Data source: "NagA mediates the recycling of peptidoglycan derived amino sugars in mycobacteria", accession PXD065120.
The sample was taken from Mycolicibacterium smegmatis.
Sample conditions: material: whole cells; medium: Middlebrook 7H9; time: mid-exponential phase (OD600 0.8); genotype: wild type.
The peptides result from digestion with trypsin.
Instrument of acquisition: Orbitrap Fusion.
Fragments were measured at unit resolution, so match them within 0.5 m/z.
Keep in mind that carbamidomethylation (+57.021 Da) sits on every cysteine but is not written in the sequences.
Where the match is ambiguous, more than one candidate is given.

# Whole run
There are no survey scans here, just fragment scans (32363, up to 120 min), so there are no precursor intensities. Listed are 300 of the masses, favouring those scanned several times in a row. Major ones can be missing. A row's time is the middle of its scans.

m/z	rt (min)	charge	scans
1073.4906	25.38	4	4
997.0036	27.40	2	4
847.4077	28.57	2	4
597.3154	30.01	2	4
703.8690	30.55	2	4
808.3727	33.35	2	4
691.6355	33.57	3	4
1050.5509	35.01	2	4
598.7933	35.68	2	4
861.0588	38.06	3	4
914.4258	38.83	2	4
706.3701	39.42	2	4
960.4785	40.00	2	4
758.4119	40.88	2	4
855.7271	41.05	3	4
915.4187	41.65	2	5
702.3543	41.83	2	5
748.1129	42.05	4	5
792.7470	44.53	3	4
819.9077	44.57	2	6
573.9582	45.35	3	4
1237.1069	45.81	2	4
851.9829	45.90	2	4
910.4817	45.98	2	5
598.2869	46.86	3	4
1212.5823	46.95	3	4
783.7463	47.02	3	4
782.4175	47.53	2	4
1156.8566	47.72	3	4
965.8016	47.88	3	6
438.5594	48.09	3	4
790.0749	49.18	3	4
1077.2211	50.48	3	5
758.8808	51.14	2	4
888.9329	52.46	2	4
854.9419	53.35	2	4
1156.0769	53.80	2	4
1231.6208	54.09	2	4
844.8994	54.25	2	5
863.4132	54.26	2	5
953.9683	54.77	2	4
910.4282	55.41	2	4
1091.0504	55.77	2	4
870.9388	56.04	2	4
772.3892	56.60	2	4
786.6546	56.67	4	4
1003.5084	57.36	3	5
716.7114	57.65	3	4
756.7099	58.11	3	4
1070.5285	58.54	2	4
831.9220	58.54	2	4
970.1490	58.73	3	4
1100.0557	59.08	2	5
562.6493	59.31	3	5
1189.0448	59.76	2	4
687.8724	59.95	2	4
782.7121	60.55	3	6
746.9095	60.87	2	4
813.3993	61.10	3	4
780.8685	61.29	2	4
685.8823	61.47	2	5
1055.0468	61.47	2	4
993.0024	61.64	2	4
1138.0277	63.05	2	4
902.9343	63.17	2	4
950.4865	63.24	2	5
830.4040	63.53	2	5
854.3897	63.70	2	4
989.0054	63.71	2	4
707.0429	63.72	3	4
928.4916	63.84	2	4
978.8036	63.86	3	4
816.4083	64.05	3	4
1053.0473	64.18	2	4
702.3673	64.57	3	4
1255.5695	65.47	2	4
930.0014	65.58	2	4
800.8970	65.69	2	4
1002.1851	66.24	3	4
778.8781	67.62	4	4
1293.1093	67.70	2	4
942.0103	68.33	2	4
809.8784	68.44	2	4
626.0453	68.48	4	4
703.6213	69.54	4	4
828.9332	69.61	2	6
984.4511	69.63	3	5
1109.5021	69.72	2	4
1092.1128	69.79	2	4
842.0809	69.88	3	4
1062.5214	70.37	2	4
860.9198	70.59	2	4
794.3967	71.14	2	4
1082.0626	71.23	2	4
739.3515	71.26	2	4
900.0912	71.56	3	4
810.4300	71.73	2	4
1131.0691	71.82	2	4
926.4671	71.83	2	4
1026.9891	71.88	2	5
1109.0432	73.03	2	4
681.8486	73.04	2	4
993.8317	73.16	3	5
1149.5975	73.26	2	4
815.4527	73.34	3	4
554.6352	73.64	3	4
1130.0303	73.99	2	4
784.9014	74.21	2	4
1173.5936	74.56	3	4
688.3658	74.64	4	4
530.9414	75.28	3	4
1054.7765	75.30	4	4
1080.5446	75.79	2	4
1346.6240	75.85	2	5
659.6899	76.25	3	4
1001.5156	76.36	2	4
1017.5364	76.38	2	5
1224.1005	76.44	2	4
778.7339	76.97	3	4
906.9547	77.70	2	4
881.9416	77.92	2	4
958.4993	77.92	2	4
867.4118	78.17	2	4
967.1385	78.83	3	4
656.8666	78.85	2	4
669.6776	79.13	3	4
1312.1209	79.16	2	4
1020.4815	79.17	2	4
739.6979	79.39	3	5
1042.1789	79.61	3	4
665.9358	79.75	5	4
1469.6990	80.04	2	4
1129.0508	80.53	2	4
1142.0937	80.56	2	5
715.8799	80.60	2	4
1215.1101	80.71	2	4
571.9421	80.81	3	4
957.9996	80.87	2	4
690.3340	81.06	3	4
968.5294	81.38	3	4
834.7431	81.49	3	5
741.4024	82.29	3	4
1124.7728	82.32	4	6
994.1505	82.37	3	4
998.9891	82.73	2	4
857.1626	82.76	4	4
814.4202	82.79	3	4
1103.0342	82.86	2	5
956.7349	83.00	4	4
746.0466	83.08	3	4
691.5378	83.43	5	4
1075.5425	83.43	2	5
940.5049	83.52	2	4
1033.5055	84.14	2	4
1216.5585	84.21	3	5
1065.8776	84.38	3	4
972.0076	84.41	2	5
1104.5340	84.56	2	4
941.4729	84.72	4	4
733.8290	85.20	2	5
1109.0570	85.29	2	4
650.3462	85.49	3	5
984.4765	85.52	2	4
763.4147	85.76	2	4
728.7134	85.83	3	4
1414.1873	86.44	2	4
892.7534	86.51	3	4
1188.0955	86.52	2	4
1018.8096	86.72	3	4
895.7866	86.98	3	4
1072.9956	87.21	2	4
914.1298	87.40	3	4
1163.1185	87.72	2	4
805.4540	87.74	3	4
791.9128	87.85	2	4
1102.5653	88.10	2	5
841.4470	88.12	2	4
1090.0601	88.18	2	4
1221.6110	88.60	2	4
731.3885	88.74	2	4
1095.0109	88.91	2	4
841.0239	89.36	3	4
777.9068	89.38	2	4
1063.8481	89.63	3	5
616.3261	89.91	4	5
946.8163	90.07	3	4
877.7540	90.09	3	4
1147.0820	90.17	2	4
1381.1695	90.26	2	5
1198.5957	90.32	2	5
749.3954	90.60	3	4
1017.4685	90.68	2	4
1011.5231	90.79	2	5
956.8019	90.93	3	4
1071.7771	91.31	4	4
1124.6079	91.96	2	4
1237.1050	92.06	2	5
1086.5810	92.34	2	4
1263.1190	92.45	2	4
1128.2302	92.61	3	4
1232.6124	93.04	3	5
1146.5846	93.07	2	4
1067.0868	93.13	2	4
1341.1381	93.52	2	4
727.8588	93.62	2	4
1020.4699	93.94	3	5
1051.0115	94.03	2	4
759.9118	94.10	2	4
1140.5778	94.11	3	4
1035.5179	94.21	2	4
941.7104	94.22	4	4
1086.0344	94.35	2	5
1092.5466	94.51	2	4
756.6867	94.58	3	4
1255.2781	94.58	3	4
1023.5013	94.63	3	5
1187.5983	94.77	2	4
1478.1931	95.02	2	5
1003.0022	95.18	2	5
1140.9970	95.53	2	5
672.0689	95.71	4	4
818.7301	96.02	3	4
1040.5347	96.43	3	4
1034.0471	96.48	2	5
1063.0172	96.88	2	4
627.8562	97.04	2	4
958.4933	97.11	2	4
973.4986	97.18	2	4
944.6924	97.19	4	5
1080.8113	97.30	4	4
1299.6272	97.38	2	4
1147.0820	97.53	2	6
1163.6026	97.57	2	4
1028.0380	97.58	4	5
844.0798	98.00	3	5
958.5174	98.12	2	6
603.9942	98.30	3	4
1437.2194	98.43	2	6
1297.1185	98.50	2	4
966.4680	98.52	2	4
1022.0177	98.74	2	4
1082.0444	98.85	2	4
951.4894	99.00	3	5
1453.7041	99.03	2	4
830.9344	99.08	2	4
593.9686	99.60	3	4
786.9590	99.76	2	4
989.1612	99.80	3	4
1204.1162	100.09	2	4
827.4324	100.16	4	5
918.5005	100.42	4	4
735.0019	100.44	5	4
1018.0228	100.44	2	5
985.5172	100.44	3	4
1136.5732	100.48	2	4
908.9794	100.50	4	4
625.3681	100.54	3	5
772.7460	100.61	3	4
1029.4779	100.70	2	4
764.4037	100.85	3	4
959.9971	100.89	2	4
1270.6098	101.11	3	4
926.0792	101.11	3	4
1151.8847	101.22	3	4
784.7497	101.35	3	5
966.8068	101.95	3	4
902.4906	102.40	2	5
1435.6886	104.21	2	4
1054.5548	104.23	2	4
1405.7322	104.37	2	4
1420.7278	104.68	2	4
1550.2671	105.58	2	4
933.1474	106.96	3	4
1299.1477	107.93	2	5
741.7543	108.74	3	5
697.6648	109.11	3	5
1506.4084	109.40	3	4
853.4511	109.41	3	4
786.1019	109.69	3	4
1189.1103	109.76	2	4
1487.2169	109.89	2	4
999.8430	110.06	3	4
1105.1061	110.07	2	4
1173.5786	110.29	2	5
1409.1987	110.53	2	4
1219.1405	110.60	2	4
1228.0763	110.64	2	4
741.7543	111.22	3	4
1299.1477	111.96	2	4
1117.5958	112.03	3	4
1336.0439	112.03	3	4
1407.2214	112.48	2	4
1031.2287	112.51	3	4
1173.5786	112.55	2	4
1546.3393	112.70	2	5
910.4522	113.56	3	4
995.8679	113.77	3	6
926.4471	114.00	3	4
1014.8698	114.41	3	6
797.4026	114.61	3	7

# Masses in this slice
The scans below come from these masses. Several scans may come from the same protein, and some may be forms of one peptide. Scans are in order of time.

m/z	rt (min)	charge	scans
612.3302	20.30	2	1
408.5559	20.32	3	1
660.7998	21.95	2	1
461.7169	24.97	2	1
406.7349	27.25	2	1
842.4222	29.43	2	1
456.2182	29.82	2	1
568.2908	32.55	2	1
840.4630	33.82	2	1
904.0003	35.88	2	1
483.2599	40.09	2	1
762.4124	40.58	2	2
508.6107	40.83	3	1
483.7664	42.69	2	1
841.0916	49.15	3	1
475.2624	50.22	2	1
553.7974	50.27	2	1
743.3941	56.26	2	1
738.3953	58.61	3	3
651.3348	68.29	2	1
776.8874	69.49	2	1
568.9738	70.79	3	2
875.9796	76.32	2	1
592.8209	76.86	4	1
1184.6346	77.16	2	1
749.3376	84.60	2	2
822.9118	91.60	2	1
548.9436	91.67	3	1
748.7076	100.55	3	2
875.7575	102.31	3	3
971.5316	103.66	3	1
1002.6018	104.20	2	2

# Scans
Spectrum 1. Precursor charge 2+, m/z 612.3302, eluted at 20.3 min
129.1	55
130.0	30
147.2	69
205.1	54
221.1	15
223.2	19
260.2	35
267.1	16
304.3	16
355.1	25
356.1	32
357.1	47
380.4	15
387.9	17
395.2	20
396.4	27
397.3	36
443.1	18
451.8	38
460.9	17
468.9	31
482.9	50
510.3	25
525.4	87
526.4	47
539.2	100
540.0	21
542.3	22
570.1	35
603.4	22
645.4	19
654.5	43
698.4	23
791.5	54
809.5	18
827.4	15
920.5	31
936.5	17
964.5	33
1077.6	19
Suggested sequence: FGVEHKEHIK (prob. 99%)
Ions assigned: 129.1: y1-18 | 147.2: y1 | 205.1: b2 | 260.2: y2 | 304.3: b3 | 380.4: y3-17 | 396.4: y6(2+) | 397.3: y3 | 460.9: y7(2+) | 482.9: b8(2+) | 510.3: y8(2+) | 526.4: y4 | 542.3: a5 | 603.4: precursor-18(2+) | 654.5: y5 | 698.4: b6 | 791.5: y6 | 809.5: b7-18 | 827.4: b7 | 920.5: y7 | 936.5: a8 | 964.5: b8 | 1077.6: b9

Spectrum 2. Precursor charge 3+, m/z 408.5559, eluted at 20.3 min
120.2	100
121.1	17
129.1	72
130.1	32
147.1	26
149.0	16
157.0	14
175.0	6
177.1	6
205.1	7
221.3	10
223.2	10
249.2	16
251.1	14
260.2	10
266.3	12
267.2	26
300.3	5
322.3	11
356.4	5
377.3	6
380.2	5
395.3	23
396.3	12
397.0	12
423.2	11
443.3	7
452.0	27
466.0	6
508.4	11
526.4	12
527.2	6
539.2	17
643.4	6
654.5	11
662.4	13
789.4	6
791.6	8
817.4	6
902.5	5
The same neutral mass as scan 1, in a different charge state and at about the same time. Shared peaks include that scan's b2, y1, y2, y4, y5 and y6.
Suggested sequence: FGVEHKEHIK (prob. 99%)
Ions assigned: 120.2: imm F | 129.1: y1-18 | 147.1: y1 | 177.1: a2 | 205.1: b2 | 260.2: y2 | 322.3: b8(3+) | 380.2: y3-17 | 508.4: y4-18 | 526.4: y4 | 539.2: y9(2+) or b9(2+) | 654.5: y5 | 791.6: y6 | 902.5: y7-18

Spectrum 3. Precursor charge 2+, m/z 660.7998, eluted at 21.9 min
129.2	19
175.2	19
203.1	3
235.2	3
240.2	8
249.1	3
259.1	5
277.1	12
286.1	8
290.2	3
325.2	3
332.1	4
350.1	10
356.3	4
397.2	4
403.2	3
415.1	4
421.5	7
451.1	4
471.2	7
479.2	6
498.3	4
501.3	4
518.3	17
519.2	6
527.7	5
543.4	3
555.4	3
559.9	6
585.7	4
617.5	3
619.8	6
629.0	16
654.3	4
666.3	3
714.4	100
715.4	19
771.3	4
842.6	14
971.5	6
Suggested sequence: SDM[Oxidation]EKPVPMDR (prob. 99%)
Ions assigned: 175.2: y1 | 203.1: b2 | 290.2: y2 | 332.1: b3-18 | 350.1: b3 | 403.2: y3-18 | 479.2: b4 | 501.3: y4-17 | 518.3: y4 | 519.2: y4 13C | 559.9: y9(2+) | 714.4: y6 | 715.4: y6 13C | 842.6: y7 | 971.5: y8

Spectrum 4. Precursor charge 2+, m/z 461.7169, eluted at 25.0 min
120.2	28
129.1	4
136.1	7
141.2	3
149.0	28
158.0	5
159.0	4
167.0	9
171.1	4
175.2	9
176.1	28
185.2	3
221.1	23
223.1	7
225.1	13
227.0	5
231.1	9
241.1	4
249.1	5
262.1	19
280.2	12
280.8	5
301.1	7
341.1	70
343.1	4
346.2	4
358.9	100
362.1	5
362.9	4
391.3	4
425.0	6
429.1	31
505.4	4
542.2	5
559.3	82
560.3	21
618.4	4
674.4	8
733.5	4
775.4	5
Suggested sequence: FTDPAESR (prob. 99%)
Ions assigned: 158.0: y1-17 | 175.2: y1 | 221.1: a2 | 231.1: b2-18 | 249.1: b2 | 262.1: y2 | 280.2: y5(2+) | 346.2: b3-18 | 391.3: y3 | 542.2: y5-17 | 559.3: y5 | 560.3: y5 13C | 674.4: y6 | 775.4: y7

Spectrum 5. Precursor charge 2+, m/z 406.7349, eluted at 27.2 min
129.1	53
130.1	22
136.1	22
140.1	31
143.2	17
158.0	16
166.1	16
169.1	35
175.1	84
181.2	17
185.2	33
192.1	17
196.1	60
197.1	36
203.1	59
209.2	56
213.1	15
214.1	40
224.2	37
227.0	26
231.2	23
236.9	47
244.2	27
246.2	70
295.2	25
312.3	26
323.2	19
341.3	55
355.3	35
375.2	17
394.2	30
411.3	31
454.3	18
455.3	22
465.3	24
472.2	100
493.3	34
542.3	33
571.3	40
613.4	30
Suggested sequence: QLVPEAR (prob. 99%)
Ions assigned: 158.0: y1-17 | 175.1: y1 | 214.1: a2 | 224.2: b2-18 | 236.9: y4(2+) | 246.2: y2 | 323.2: b3-18 | 341.3: b3 | 375.2: y3 | 454.3: y4-18 | 472.2: y4 | 571.3: y5

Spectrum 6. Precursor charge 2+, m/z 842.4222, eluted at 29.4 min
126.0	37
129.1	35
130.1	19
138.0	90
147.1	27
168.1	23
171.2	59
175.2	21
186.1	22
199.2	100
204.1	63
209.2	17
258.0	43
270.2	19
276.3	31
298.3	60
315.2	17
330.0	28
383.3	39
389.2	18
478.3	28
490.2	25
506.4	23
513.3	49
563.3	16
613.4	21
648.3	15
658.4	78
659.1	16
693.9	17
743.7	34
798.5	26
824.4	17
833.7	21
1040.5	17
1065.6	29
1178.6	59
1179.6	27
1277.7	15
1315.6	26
Suggested sequence: VVVAHGQMNEETLEK (prob. 99%)
Ions assigned: 129.1: y1-18 | 147.1: y1 | 171.2: a2 | 199.2: b2 | 270.2: a3 | 276.3: y2 | 298.3: b3 | 389.2: y3 | 478.3: a5 | 490.2: y4 | 506.4: b5 | 563.3: b6 | 648.3: b12(2+) | 658.4: y11(2+) | 693.9: y12(2+) | 743.7: y13(2+) | 833.7: precursor-18(2+) | 1065.6: b10 | 1178.6: y10 | 1179.6: y10 13C | 1277.7: b12-18 | 1315.6: y11

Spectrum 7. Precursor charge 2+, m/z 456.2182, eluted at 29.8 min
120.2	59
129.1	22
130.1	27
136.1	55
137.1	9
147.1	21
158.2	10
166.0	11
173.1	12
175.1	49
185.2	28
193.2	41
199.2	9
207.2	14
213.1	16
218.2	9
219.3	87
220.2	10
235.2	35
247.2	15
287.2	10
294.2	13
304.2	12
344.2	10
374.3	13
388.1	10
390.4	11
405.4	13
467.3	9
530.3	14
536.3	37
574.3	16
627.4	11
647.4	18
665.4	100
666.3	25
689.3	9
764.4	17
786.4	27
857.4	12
Suggested sequence: FVEMTER (prob. 99%)
Ions assigned: 158.2: y1-17 | 175.1: y1 | 219.3: a2 | 247.2: b2 | 287.2: y2-17 | 304.2: y2 | 405.4: y3 | 536.3: y4 | 665.4: y5 | 666.3: y5 13C | 764.4: y6

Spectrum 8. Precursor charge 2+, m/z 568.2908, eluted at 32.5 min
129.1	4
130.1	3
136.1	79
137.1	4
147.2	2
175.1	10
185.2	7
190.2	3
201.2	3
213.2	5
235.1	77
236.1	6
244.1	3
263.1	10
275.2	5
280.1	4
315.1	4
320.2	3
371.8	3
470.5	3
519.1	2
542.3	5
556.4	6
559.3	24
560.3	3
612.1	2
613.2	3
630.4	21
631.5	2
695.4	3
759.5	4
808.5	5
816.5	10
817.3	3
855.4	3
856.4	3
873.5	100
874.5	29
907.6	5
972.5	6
Suggested sequence: YVGGEAPSLSR (prob. 99%)
Ions assigned: 175.1: y1 | 235.1: a2 | 244.1: y2-18 | 263.1: b2 | 320.2: b3 | 542.3: y5-17 | 630.4: y6 | 631.5: y6 13C | 759.5: y7 | 816.5: y8 | 817.3: y8 13C | 855.4: y9-18 | 873.5: y9 | 874.5: b9 | 972.5: y10

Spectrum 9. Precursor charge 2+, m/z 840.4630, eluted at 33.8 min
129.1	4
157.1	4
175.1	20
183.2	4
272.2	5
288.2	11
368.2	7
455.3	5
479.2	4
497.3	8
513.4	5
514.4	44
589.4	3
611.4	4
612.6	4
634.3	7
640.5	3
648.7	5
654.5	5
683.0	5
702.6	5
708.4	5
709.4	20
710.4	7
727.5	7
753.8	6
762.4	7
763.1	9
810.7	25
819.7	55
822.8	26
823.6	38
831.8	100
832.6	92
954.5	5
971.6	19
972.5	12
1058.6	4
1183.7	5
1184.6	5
Suggested sequence: RLARPDDETLGAPLR (prob. 99%)
Ions assigned: 129.1: a1 | 157.1: y1-18 | 175.1: y1 | 288.2: y2 | 368.2: y3-17 | 497.3: b4 | 513.4: y5 | 709.4: b6 | 727.5: y7 | 762.4: y14(2+) | 831.8: precursor-18(2+) | 954.5: y9-17 | 971.6: y9 | 972.5: y9 13C | 1183.7: y11

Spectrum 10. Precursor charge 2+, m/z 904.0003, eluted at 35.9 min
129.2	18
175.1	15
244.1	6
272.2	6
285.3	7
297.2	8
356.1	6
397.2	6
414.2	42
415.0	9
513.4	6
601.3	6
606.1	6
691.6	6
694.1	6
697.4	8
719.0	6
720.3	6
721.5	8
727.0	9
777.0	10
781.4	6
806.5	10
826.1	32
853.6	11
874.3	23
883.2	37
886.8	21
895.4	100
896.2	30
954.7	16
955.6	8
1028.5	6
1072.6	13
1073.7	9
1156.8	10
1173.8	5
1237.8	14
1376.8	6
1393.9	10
Suggested sequence: RAADRPADLALVGPASAR (prob. 90%)
Ions assigned: 129.2: a1 | 175.1: y1 | 397.2: b4-17 | 414.2: b4 | 697.4: y14(2+) | 721.5: b7-17 | 826.1: y17(2+) | 853.6: b8 | 895.4: precursor-18(2+) | 954.7: y10 | 955.6: y10 13C | 1237.8: y13 | 1376.8: y14-17 | 1393.9: y14

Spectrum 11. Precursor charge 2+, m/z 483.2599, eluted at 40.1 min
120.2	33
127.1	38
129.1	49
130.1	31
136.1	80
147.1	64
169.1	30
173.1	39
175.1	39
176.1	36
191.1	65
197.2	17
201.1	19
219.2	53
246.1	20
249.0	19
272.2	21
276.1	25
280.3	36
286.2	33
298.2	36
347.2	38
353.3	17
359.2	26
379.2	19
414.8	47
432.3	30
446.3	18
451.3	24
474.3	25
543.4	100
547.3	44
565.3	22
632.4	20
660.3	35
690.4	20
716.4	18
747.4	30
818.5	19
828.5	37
Suggested sequence: M[Oxidation]AGFPVTVK (prob. 99%)
Ions assigned: 129.1: y1-18 | 147.1: y1 | 191.1: a2 | 201.1: b2-18 | 219.2: b2 | 246.1: y2 | 272.2: y5(2+) | 276.1: b3 | 347.2: y3 | 446.3: y4 | 474.3: precursor-18(2+) | 543.4: y5 | 690.4: y6 | 747.4: y7 | 818.5: y8

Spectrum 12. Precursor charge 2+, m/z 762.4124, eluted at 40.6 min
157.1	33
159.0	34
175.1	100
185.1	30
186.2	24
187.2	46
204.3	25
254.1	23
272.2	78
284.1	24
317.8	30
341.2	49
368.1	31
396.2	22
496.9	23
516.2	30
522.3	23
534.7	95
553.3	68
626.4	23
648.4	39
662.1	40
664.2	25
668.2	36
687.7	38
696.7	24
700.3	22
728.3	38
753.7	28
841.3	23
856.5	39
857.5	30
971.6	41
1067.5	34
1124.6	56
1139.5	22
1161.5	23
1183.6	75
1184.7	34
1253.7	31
Compared with scan 9, the neutral mass is about 156.10 Da lighter. The peaks in common include scan 9's y1, y9 and y11. Shifted by that mass: scan 9's b4 to 341.2 (b3 here), b6 to 553.3 (b5 here).
Suggested sequence: LARPDDETLGAPLR (prob. 99%)
Ions assigned: 157.1: a2 or y1-18 | 175.1: y1 | 185.1: b2 | 341.2: b3 | 553.3: b5 | 626.4: y6 | 668.2: b6 | 753.7: precursor-18(2+) | 856.5: y8 | 971.6: y9 | 1139.5: b11 | 1183.6: y11 | 1184.7: y11 13C

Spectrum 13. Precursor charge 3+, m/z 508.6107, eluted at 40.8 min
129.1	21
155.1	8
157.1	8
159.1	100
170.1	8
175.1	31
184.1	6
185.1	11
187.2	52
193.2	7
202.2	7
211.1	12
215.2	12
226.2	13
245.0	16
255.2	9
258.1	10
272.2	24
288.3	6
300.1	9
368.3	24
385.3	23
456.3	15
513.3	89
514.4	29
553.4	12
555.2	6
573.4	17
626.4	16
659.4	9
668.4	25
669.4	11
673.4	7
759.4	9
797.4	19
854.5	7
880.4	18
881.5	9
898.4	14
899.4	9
Same neutral mass as scan 12, at another charge and at about the same time. Shared peaks include that scan's b2, b5, b6, y1 and y6.
Suggested sequence: LARPDDETLGAPLR (prob. 99%)
Ions assigned: 157.1: y1-18 or a2 | 175.1: y1 | 185.1: b2 | 193.2: y3(2+) | 288.3: y2 | 368.3: y3-17 | 385.3: y3 | 456.3: y4 | 513.3: y5 | 514.4: y5 13C | 553.4: b5 | 626.4: y6 | 668.4: b6 | 669.4: b6 13C | 797.4: b7 | 880.4: b8-18 | 881.5: b8-18 13C | 898.4: b8 | 899.4: b8 13C

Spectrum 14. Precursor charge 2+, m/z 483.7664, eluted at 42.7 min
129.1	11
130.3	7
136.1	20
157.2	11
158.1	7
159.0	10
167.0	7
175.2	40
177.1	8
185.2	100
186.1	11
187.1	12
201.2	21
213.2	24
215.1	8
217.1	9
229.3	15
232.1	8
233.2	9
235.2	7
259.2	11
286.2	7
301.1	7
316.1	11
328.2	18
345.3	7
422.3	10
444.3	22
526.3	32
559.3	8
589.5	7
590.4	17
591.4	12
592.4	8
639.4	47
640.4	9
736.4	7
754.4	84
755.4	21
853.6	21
Suggested sequence: LVDLSYTR (prob. 99%)
Ions assigned: 136.1: imm Y | 157.2: y1-18 | 175.2: y1 | 185.2: a2 | 213.2: b2 | 259.2: y2-17 | 328.2: b3 | 422.3: y3-17 | 526.3: y4 | 639.4: y5 | 640.4: y5 13C | 736.4: y6-18 | 754.4: y6 | 755.4: y6 13C | 853.6: y7

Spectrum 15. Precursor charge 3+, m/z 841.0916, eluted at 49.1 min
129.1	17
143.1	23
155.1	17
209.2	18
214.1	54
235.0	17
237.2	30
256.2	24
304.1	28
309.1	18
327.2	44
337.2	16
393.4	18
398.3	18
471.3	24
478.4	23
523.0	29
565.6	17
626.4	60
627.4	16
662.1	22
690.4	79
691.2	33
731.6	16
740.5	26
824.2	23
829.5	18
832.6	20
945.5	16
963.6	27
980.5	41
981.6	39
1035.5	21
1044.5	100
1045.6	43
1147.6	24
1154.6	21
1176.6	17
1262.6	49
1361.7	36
Suggested sequence: AAALAAEHPTTENTVPGTVPDM[Oxidation]LAK (prob. 90%)
Ions assigned: 129.1: y1-18 | 143.1: b2 | 214.1: b3 | 327.2: b4 | 398.3: b5 | 478.4: y4 | 523.0: y10(2+) | 690.4: y6 | 691.2: y6 13C | 1044.5: y10 | 1045.6: y10 13C | 1154.6: y22(2+)

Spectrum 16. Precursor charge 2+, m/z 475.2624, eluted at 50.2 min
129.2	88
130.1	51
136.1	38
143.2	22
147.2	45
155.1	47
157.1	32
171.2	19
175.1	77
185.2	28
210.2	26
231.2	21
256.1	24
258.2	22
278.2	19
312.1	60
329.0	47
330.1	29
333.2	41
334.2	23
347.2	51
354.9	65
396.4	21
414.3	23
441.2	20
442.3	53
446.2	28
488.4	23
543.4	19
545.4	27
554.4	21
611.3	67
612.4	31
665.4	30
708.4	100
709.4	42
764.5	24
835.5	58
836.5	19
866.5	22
Against scan 11, this peptide measures about 16.00 Da lighter. Shared peaks include that scan's y1, y3, y4 and y5.
Suggested sequence: MAGFPVTVK (prob. 98%)
Ions assigned: 129.2: y1-18 | 147.2: y1 | 175.1: a2 | 185.2: b2-18 | 347.2: y3 | 446.2: y4 | 543.4: y5

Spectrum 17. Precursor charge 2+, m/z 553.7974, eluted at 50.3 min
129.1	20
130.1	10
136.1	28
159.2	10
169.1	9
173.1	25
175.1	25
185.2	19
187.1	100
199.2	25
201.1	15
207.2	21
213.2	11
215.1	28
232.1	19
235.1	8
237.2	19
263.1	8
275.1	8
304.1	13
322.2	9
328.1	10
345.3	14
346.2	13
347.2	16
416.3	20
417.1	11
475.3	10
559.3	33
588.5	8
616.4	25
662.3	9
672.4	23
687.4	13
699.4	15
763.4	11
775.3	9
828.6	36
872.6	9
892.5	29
Suggested sequence: TLEM[Oxidation]SLAGIR (prob. 99%)
Ions assigned: 175.1: y1 | 187.1: a2 | 215.1: b2 | 345.3: y3 | 416.3: y4 | 616.4: y6 | 763.4: y7 | 892.5: y8

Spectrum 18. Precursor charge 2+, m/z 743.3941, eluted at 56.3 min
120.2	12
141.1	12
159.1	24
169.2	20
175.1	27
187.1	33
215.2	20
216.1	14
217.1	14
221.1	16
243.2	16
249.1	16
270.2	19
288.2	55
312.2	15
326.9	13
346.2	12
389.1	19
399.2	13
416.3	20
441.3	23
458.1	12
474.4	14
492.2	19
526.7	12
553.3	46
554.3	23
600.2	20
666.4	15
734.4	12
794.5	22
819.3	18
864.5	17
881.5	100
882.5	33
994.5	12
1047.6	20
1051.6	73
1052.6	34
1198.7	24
Suggested sequence: ADTFGLSQLHQLR (prob. 99%)
Ions assigned: 120.2: imm F | 159.1: a2 | 169.2: b2-18 | 175.1: y1 | 187.1: b2 | 270.2: b3-18 | 288.2: y2 or b3 | 399.2: y3-17 | 416.3: y3 | 441.3: y7(2+) | 492.2: b5 | 553.3: y4 | 554.3: y4 13C | 666.4: y5 | 734.4: precursor-18(2+) | 794.5: y6 | 864.5: y7-17 | 881.5: y7 | 882.5: y7 13C | 994.5: y8 | 1051.6: y9 | 1052.6: y9 13C | 1198.7: y10

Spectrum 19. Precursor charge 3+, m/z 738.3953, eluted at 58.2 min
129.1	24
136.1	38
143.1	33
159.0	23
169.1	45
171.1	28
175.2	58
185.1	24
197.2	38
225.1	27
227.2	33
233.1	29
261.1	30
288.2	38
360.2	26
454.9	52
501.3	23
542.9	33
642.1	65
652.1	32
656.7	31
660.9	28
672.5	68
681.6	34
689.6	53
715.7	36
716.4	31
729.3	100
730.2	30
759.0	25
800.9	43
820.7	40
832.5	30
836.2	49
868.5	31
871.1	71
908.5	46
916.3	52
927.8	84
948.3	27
Suggested sequence: YPVLTYVGPHDDKQVAAALR (prob. 99%)
Ions assigned: 136.1: imm Y | 175.2: y1 | 233.1: a2 | 261.1: b2 | 288.2: y2 | 360.2: b3 | 501.3: y5 | 660.9: y12(2+) | 689.6: y13(2+) | 820.7: y15(2+) | 871.1: y16(2+) | 927.8: y17(2+)

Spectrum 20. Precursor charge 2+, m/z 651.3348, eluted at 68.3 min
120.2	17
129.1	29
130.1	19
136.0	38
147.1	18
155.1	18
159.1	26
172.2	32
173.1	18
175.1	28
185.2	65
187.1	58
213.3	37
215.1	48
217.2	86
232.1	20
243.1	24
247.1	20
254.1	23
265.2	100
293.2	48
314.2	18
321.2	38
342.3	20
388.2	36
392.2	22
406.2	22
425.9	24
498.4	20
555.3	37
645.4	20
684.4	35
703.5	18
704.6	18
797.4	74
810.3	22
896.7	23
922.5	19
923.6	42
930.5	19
Suggested sequence: EYLVLEYASSK (prob. 99%)
Ions assigned: 129.1: y1-18 | 136.0: imm Y | 147.1: y1 | 217.2: y2-17 | 265.2: a2 | 293.2: b2 | 321.2: y3 | 388.2: b3-18 | 392.2: y4 | 406.2: b3 | 555.3: y5 | 684.4: y6 | 797.4: y7

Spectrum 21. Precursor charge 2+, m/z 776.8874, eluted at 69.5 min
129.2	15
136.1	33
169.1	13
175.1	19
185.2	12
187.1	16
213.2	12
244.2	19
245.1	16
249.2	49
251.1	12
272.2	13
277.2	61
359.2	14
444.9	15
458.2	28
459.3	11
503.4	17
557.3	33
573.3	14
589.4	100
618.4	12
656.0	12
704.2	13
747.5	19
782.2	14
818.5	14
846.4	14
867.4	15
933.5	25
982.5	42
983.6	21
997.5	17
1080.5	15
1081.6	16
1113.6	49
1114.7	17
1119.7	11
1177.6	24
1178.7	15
Suggested sequence: LYVPM[Oxidation]DSLDQLSR (prob. 99%)
Ions assigned: 136.1: imm Y | 175.1: y1 | 244.2: y2-18 | 249.2: a2 | 277.2: b2 | 458.2: y8-18(2+) | 503.4: y4 | 589.4: y10(2+) | 618.4: y5 | 818.5: y7 | 933.5: y8 | 1080.5: y9 | 1177.6: y10

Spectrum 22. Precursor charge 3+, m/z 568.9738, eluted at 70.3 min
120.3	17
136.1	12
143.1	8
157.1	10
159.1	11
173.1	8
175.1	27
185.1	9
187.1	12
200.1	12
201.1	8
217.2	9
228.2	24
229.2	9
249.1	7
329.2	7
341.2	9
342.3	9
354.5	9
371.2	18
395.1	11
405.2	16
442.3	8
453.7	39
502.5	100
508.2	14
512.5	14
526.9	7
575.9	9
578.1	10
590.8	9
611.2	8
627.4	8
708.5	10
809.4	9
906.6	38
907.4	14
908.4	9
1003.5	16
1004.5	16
Suggested sequence: GGILDVFPPTAEHPVR (prob. 99%)
Ions assigned: 120.3: imm F | 157.1: y1-18 | 175.1: y1 | 200.1: a3 | 228.2: b3 | 329.2: y9-18(3+) | 341.2: b4 | 371.2: y3 | 405.2: y7(2+) | 453.7: y8(2+) | 502.5: y9(2+) | 508.2: y4 | 575.9: y10(2+) | 708.5: y6 | 809.4: y7 | 906.6: y8 | 907.4: y8 13C | 1003.5: y9

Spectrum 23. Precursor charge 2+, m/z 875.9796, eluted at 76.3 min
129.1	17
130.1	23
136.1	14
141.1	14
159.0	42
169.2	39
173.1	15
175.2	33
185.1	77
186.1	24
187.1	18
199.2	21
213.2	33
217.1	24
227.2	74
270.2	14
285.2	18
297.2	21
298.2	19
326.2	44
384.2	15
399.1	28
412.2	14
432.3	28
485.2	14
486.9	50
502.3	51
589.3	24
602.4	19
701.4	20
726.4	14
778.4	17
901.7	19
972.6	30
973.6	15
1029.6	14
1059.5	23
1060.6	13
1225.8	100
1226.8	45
Suggested sequence: SIPEVPVQTVVAVPCR (prob. 98%)
Ions assigned: 173.1: a2 | 175.2: y1 | 270.2: a3 | 399.1: a4 | 432.3: y3 | 602.4: y5 | 701.4: y6 | 901.7: y8 | 1029.6: y9 | 1225.8: y11 | 1226.8: y11 13C

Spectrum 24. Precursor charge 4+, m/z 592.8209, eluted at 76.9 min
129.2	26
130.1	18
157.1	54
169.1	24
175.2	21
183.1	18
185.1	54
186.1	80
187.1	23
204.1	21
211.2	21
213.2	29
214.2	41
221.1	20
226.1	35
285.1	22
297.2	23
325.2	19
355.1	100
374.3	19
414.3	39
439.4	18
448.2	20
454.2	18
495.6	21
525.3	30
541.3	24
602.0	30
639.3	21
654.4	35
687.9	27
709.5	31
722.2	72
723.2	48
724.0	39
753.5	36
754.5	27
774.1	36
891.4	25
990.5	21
Suggested sequence: NVVDPLALTAGDLVVHDQHGIGK (prob. 99%)
Ions assigned: 129.2: y1-18 | 186.1: a2 or y2-18 | 204.1: y2 | 214.2: b2 | 374.3: y4 | 525.3: b5 | 602.0: y11(2+) | 639.3: y6 | 687.9: y13(2+) | 709.5: b7 | 774.1: y15(2+) | 891.4: y8 | 990.5: y9

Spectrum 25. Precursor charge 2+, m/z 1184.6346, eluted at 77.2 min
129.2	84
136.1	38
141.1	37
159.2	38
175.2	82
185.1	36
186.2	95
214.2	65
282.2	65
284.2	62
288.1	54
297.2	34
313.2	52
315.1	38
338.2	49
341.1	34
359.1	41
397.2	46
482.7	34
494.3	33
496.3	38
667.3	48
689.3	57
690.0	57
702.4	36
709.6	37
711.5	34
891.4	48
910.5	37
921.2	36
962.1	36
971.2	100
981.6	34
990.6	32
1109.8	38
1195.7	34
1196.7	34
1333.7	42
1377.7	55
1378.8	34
The same neutral mass as scan 24, at another charge and at about the same time. The peaks in common include scan 24's b2, b7, y8 and y9.
Suggested sequence: NVVDPLALTAGDLVVHDQHGIGK (prob. 90%)
Ions assigned: 129.2: y1-18 | 186.2: a2 or y2-18 | 214.2: b2 | 313.2: b3 | 709.6: b7 | 891.4: y8 | 971.2: y19(2+) | 990.6: y9

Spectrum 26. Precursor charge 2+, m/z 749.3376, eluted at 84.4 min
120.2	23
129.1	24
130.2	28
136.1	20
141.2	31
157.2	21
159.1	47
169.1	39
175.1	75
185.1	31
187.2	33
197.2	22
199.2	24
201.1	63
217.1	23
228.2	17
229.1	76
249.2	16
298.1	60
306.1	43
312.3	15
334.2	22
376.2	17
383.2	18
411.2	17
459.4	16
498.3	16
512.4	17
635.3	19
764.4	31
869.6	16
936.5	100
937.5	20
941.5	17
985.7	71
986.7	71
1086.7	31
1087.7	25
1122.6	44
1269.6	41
Suggested sequence: VEFWGDEISEMR (prob. 99%)
Ions assigned: 120.2: imm F | 157.2: y1-18 | 159.1: imm W | 175.1: y1 | 201.1: a2 | 229.1: b2 | 306.1: y2 | 376.2: b3 | 635.3: y5 | 764.4: y6 | 936.5: y8 | 937.5: y8 13C | 1122.6: y9 | 1269.6: y10

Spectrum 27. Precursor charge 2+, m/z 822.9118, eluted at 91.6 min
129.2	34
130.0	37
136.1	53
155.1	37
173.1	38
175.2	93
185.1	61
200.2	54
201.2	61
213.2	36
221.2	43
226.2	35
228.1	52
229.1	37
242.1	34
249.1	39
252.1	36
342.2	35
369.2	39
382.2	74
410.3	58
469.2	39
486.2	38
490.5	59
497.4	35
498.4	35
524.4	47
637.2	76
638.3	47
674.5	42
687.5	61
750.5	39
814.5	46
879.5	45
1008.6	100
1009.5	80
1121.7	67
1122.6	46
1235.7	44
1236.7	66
Suggested sequence: GSQHNLEEIFAMLR (prob. 99%)
Ions assigned: 175.2: y1 | 410.3: b4 | 490.5: y4 | 524.4: b5 | 637.2: b6 or y5 | 750.5: y6 | 879.5: y7 | 1008.6: y8 | 1009.5: y8 13C | 1121.7: y9 | 1122.6: y9 13C | 1235.7: y10

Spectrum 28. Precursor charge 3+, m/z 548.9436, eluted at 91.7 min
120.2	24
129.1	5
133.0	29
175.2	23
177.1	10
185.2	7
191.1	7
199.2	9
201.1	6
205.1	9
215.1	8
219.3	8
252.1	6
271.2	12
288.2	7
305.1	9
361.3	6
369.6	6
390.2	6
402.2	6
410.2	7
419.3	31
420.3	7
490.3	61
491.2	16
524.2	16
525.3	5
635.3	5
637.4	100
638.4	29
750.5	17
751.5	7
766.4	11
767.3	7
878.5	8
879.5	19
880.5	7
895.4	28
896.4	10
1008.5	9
Same neutral mass as scan 27, at another charge and at about the same time. The peaks in common include scan 27's b4, b5, y1, y4, y6 and y7.
Suggested sequence: GSQHNLEEIFAMLR (prob. 99%)
Ions assigned: 120.2: imm F | 175.2: y1 | 271.2: y2-17 | 288.2: y2 | 402.2: y3-17 | 410.2: b4 | 419.3: y3 | 420.3: y3 13C | 490.3: y4 | 491.2: y4 13C | 524.2: b5 | 525.3: b5 13C | 637.4: y5 | 638.4: y5 13C | 750.5: y6 | 751.5: y6 13C | 766.4: b7 | 767.3: b7 13C | 878.5: b8-17 | 879.5: y7 | 880.5: y7 13C | 895.4: b8 | 896.4: b8 13C | 1008.5: y8 or b9

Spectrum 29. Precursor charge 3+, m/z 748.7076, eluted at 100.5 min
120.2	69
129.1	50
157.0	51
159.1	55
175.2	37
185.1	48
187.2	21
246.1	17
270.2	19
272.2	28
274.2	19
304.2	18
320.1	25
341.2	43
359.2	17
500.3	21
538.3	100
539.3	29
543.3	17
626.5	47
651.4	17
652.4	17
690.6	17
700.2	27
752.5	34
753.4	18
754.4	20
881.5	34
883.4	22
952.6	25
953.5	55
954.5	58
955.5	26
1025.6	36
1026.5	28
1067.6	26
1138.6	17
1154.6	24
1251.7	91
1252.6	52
Suggested sequence: GVFGDSVALFPSWETLPHER (prob. 99%)
Ions assigned: 120.2: imm F | 129.1: a2 | 157.0: b2 | 159.1: imm W | 175.2: y1 | 304.2: y2 or b3 | 538.3: y4 | 539.3: y4 13C | 626.5: y10(2+) | 651.4: y5 | 700.2: y11(2+) | 752.5: y6 | 753.4: y6 13C | 881.5: y7 | 1067.6: y8 | 1154.6: y9 | 1251.7: y10 | 1252.6: y10 13C

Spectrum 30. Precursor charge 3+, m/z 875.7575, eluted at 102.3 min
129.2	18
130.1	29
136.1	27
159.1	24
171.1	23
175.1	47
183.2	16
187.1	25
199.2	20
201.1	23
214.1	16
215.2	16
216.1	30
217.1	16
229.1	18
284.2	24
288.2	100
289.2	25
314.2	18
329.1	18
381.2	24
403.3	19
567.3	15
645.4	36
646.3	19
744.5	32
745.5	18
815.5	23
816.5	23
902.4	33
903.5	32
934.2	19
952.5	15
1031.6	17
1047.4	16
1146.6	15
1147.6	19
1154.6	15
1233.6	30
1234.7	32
Suggested sequence: EGGHPWWTLSQLSDESAVELDIR (prob. 99%)
Ions assigned: 159.1: imm W | 175.1: y1 | 187.1: b2 | 216.1: a3 | 288.2: y2 | 381.2: b4 | 403.3: y3 | 645.4: y5 | 744.5: y6 | 745.5: y6 13C | 815.5: y7 | 902.4: y8 | 1031.6: y9 | 1146.6: y10 | 1233.6: y11

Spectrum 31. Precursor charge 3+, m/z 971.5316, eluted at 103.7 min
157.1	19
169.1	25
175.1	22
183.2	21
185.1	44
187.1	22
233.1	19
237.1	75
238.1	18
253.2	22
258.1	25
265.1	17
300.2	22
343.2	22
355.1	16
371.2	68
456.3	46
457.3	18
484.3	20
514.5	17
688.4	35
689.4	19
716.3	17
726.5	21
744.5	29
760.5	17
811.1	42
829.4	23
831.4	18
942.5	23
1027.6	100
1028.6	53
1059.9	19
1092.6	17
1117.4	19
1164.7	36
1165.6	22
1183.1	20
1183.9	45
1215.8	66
Suggested sequence: LAEGIPVDGM[Oxidation]EALLPLLHPIEPTTLTR (prob. 90%)
Ions assigned: 157.1: a2 or y1-18 | 175.1: y1 | 185.1: b2 | 258.1: y2-18 | 343.2: a4 | 371.2: b4 | 456.3: a5 | 484.3: b5 | 514.5: y9(2+) | 688.4: y6 | 689.4: y6 13C | 744.5: y13(2+) | 1027.6: y9 | 1028.6: y9 13C | 1059.9: y19(2+) | 1117.4: y20(2+) | 1164.7: y10 | 1165.6: y10 13C

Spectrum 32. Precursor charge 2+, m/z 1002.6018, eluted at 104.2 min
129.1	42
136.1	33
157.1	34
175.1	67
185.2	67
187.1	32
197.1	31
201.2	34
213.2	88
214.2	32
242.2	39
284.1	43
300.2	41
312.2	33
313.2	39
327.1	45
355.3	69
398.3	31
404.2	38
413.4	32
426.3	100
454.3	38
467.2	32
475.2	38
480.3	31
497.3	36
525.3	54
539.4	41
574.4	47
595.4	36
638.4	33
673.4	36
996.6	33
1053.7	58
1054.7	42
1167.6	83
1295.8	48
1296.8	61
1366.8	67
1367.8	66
Suggested sequence: VLVAAALAQNGPLLVVAATGR (prob. 99%)
Ions assigned: 157.1: y1-18 | 175.1: y1 | 185.2: a2 | 213.2: b2 | 284.1: a3 | 312.2: b3 | 355.3: a4 | 404.2: y4 | 426.3: a5 | 454.3: b5 | 475.2: y5 | 525.3: b6 | 574.4: y6 | 638.4: b7 | 673.4: y7 | 996.6: y10 | 1053.7: y11 | 1054.7: y11 13C | 1167.6: y12 | 1295.8: y13 | 1366.8: y14 | 1367.8: y14 13C

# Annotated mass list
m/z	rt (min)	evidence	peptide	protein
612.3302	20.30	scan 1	FGVEHKEHIK	mfd
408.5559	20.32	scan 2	FGVEHKEHIK	mfd
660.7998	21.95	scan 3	SDM[Oxidation]EKPVPMDR	mfd
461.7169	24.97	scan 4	FTDPAESR	mfd
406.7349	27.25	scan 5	QLVPEAR	mfd
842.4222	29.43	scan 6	VVVAHGQMNEETLEK	mfd
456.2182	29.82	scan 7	FVEMTER	mfd
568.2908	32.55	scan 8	YVGGEAPSLSR	mfd
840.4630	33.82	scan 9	RLARPDDETLGAPLR	mfd
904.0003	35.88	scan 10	RAADRPADLALVGPASAR	mfd
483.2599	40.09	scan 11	M[Oxidation]AGFPVTVK	mfd
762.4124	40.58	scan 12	LARPDDETLGAPLR	mfd
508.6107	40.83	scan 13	LARPDDETLGAPLR	mfd
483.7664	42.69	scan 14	LVDLSYTR	mfd
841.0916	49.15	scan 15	AAALAAEHPTTENTVPGTVPDM[Oxidation]LAK	mfd
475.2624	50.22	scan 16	MAGFPVTVK	mfd
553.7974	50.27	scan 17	TLEM[Oxidation]SLAGIR	mfd
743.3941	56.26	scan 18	ADTFGLSQLHQLR	mfd
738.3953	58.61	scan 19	YPVLTYVGPHDDKQVAAALR	mfd
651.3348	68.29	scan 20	EYLVLEYASSK	mfd
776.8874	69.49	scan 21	LYVPM[Oxidation]DSLDQLSR	mfd
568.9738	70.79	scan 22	GGILDVFPPTAEHPVR	mfd
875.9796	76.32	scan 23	SIPEVPVQTVVAVPCR	mfd
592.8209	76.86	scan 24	NVVDPLALTAGDLVVHDQHGIGK	mfd
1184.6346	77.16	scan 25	NVVDPLALTAGDLVVHDQHGIGK	mfd
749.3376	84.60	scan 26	VEFWGDEISEMR	mfd
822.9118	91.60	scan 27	GSQHNLEEIFAMLR	mfd
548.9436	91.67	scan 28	GSQHNLEEIFAMLR	mfd
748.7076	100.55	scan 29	GVFGDSVALFPSWETLPHER	mfd
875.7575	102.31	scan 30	EGGHPWWTLSQLSDESAVELDIR	mfd
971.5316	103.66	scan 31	LAEGIPVDGM[Oxidation]EALLPLLHPIEPTTLTR	mfd
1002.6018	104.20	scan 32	VLVAAALAQNGPLLVVAATGR	mfd

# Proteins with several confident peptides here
- Scans 1, 2, 3, 4, 5, 6, 7, 8, 9, 10, 11, 12, 13, 14, 15, 16, 17, 18, 19, 20, 21, 22, 23, 24, 25, 26, 27, 28, 29, 30, 31 and 32: 27 peptides of Transcription-repair-coupling factor (mfd, A0R3C5). These scans cover residues 32-70, 81-100, 117-131, 171-178, 192-219, 228-243, 255-306, 374-396, 403-416, 508-537, 545-555, 563-586, 656-666, 715-723, 728-735, 776-785, 804-813, 826-845, 873-894 and 930-942 of its 1215 residues.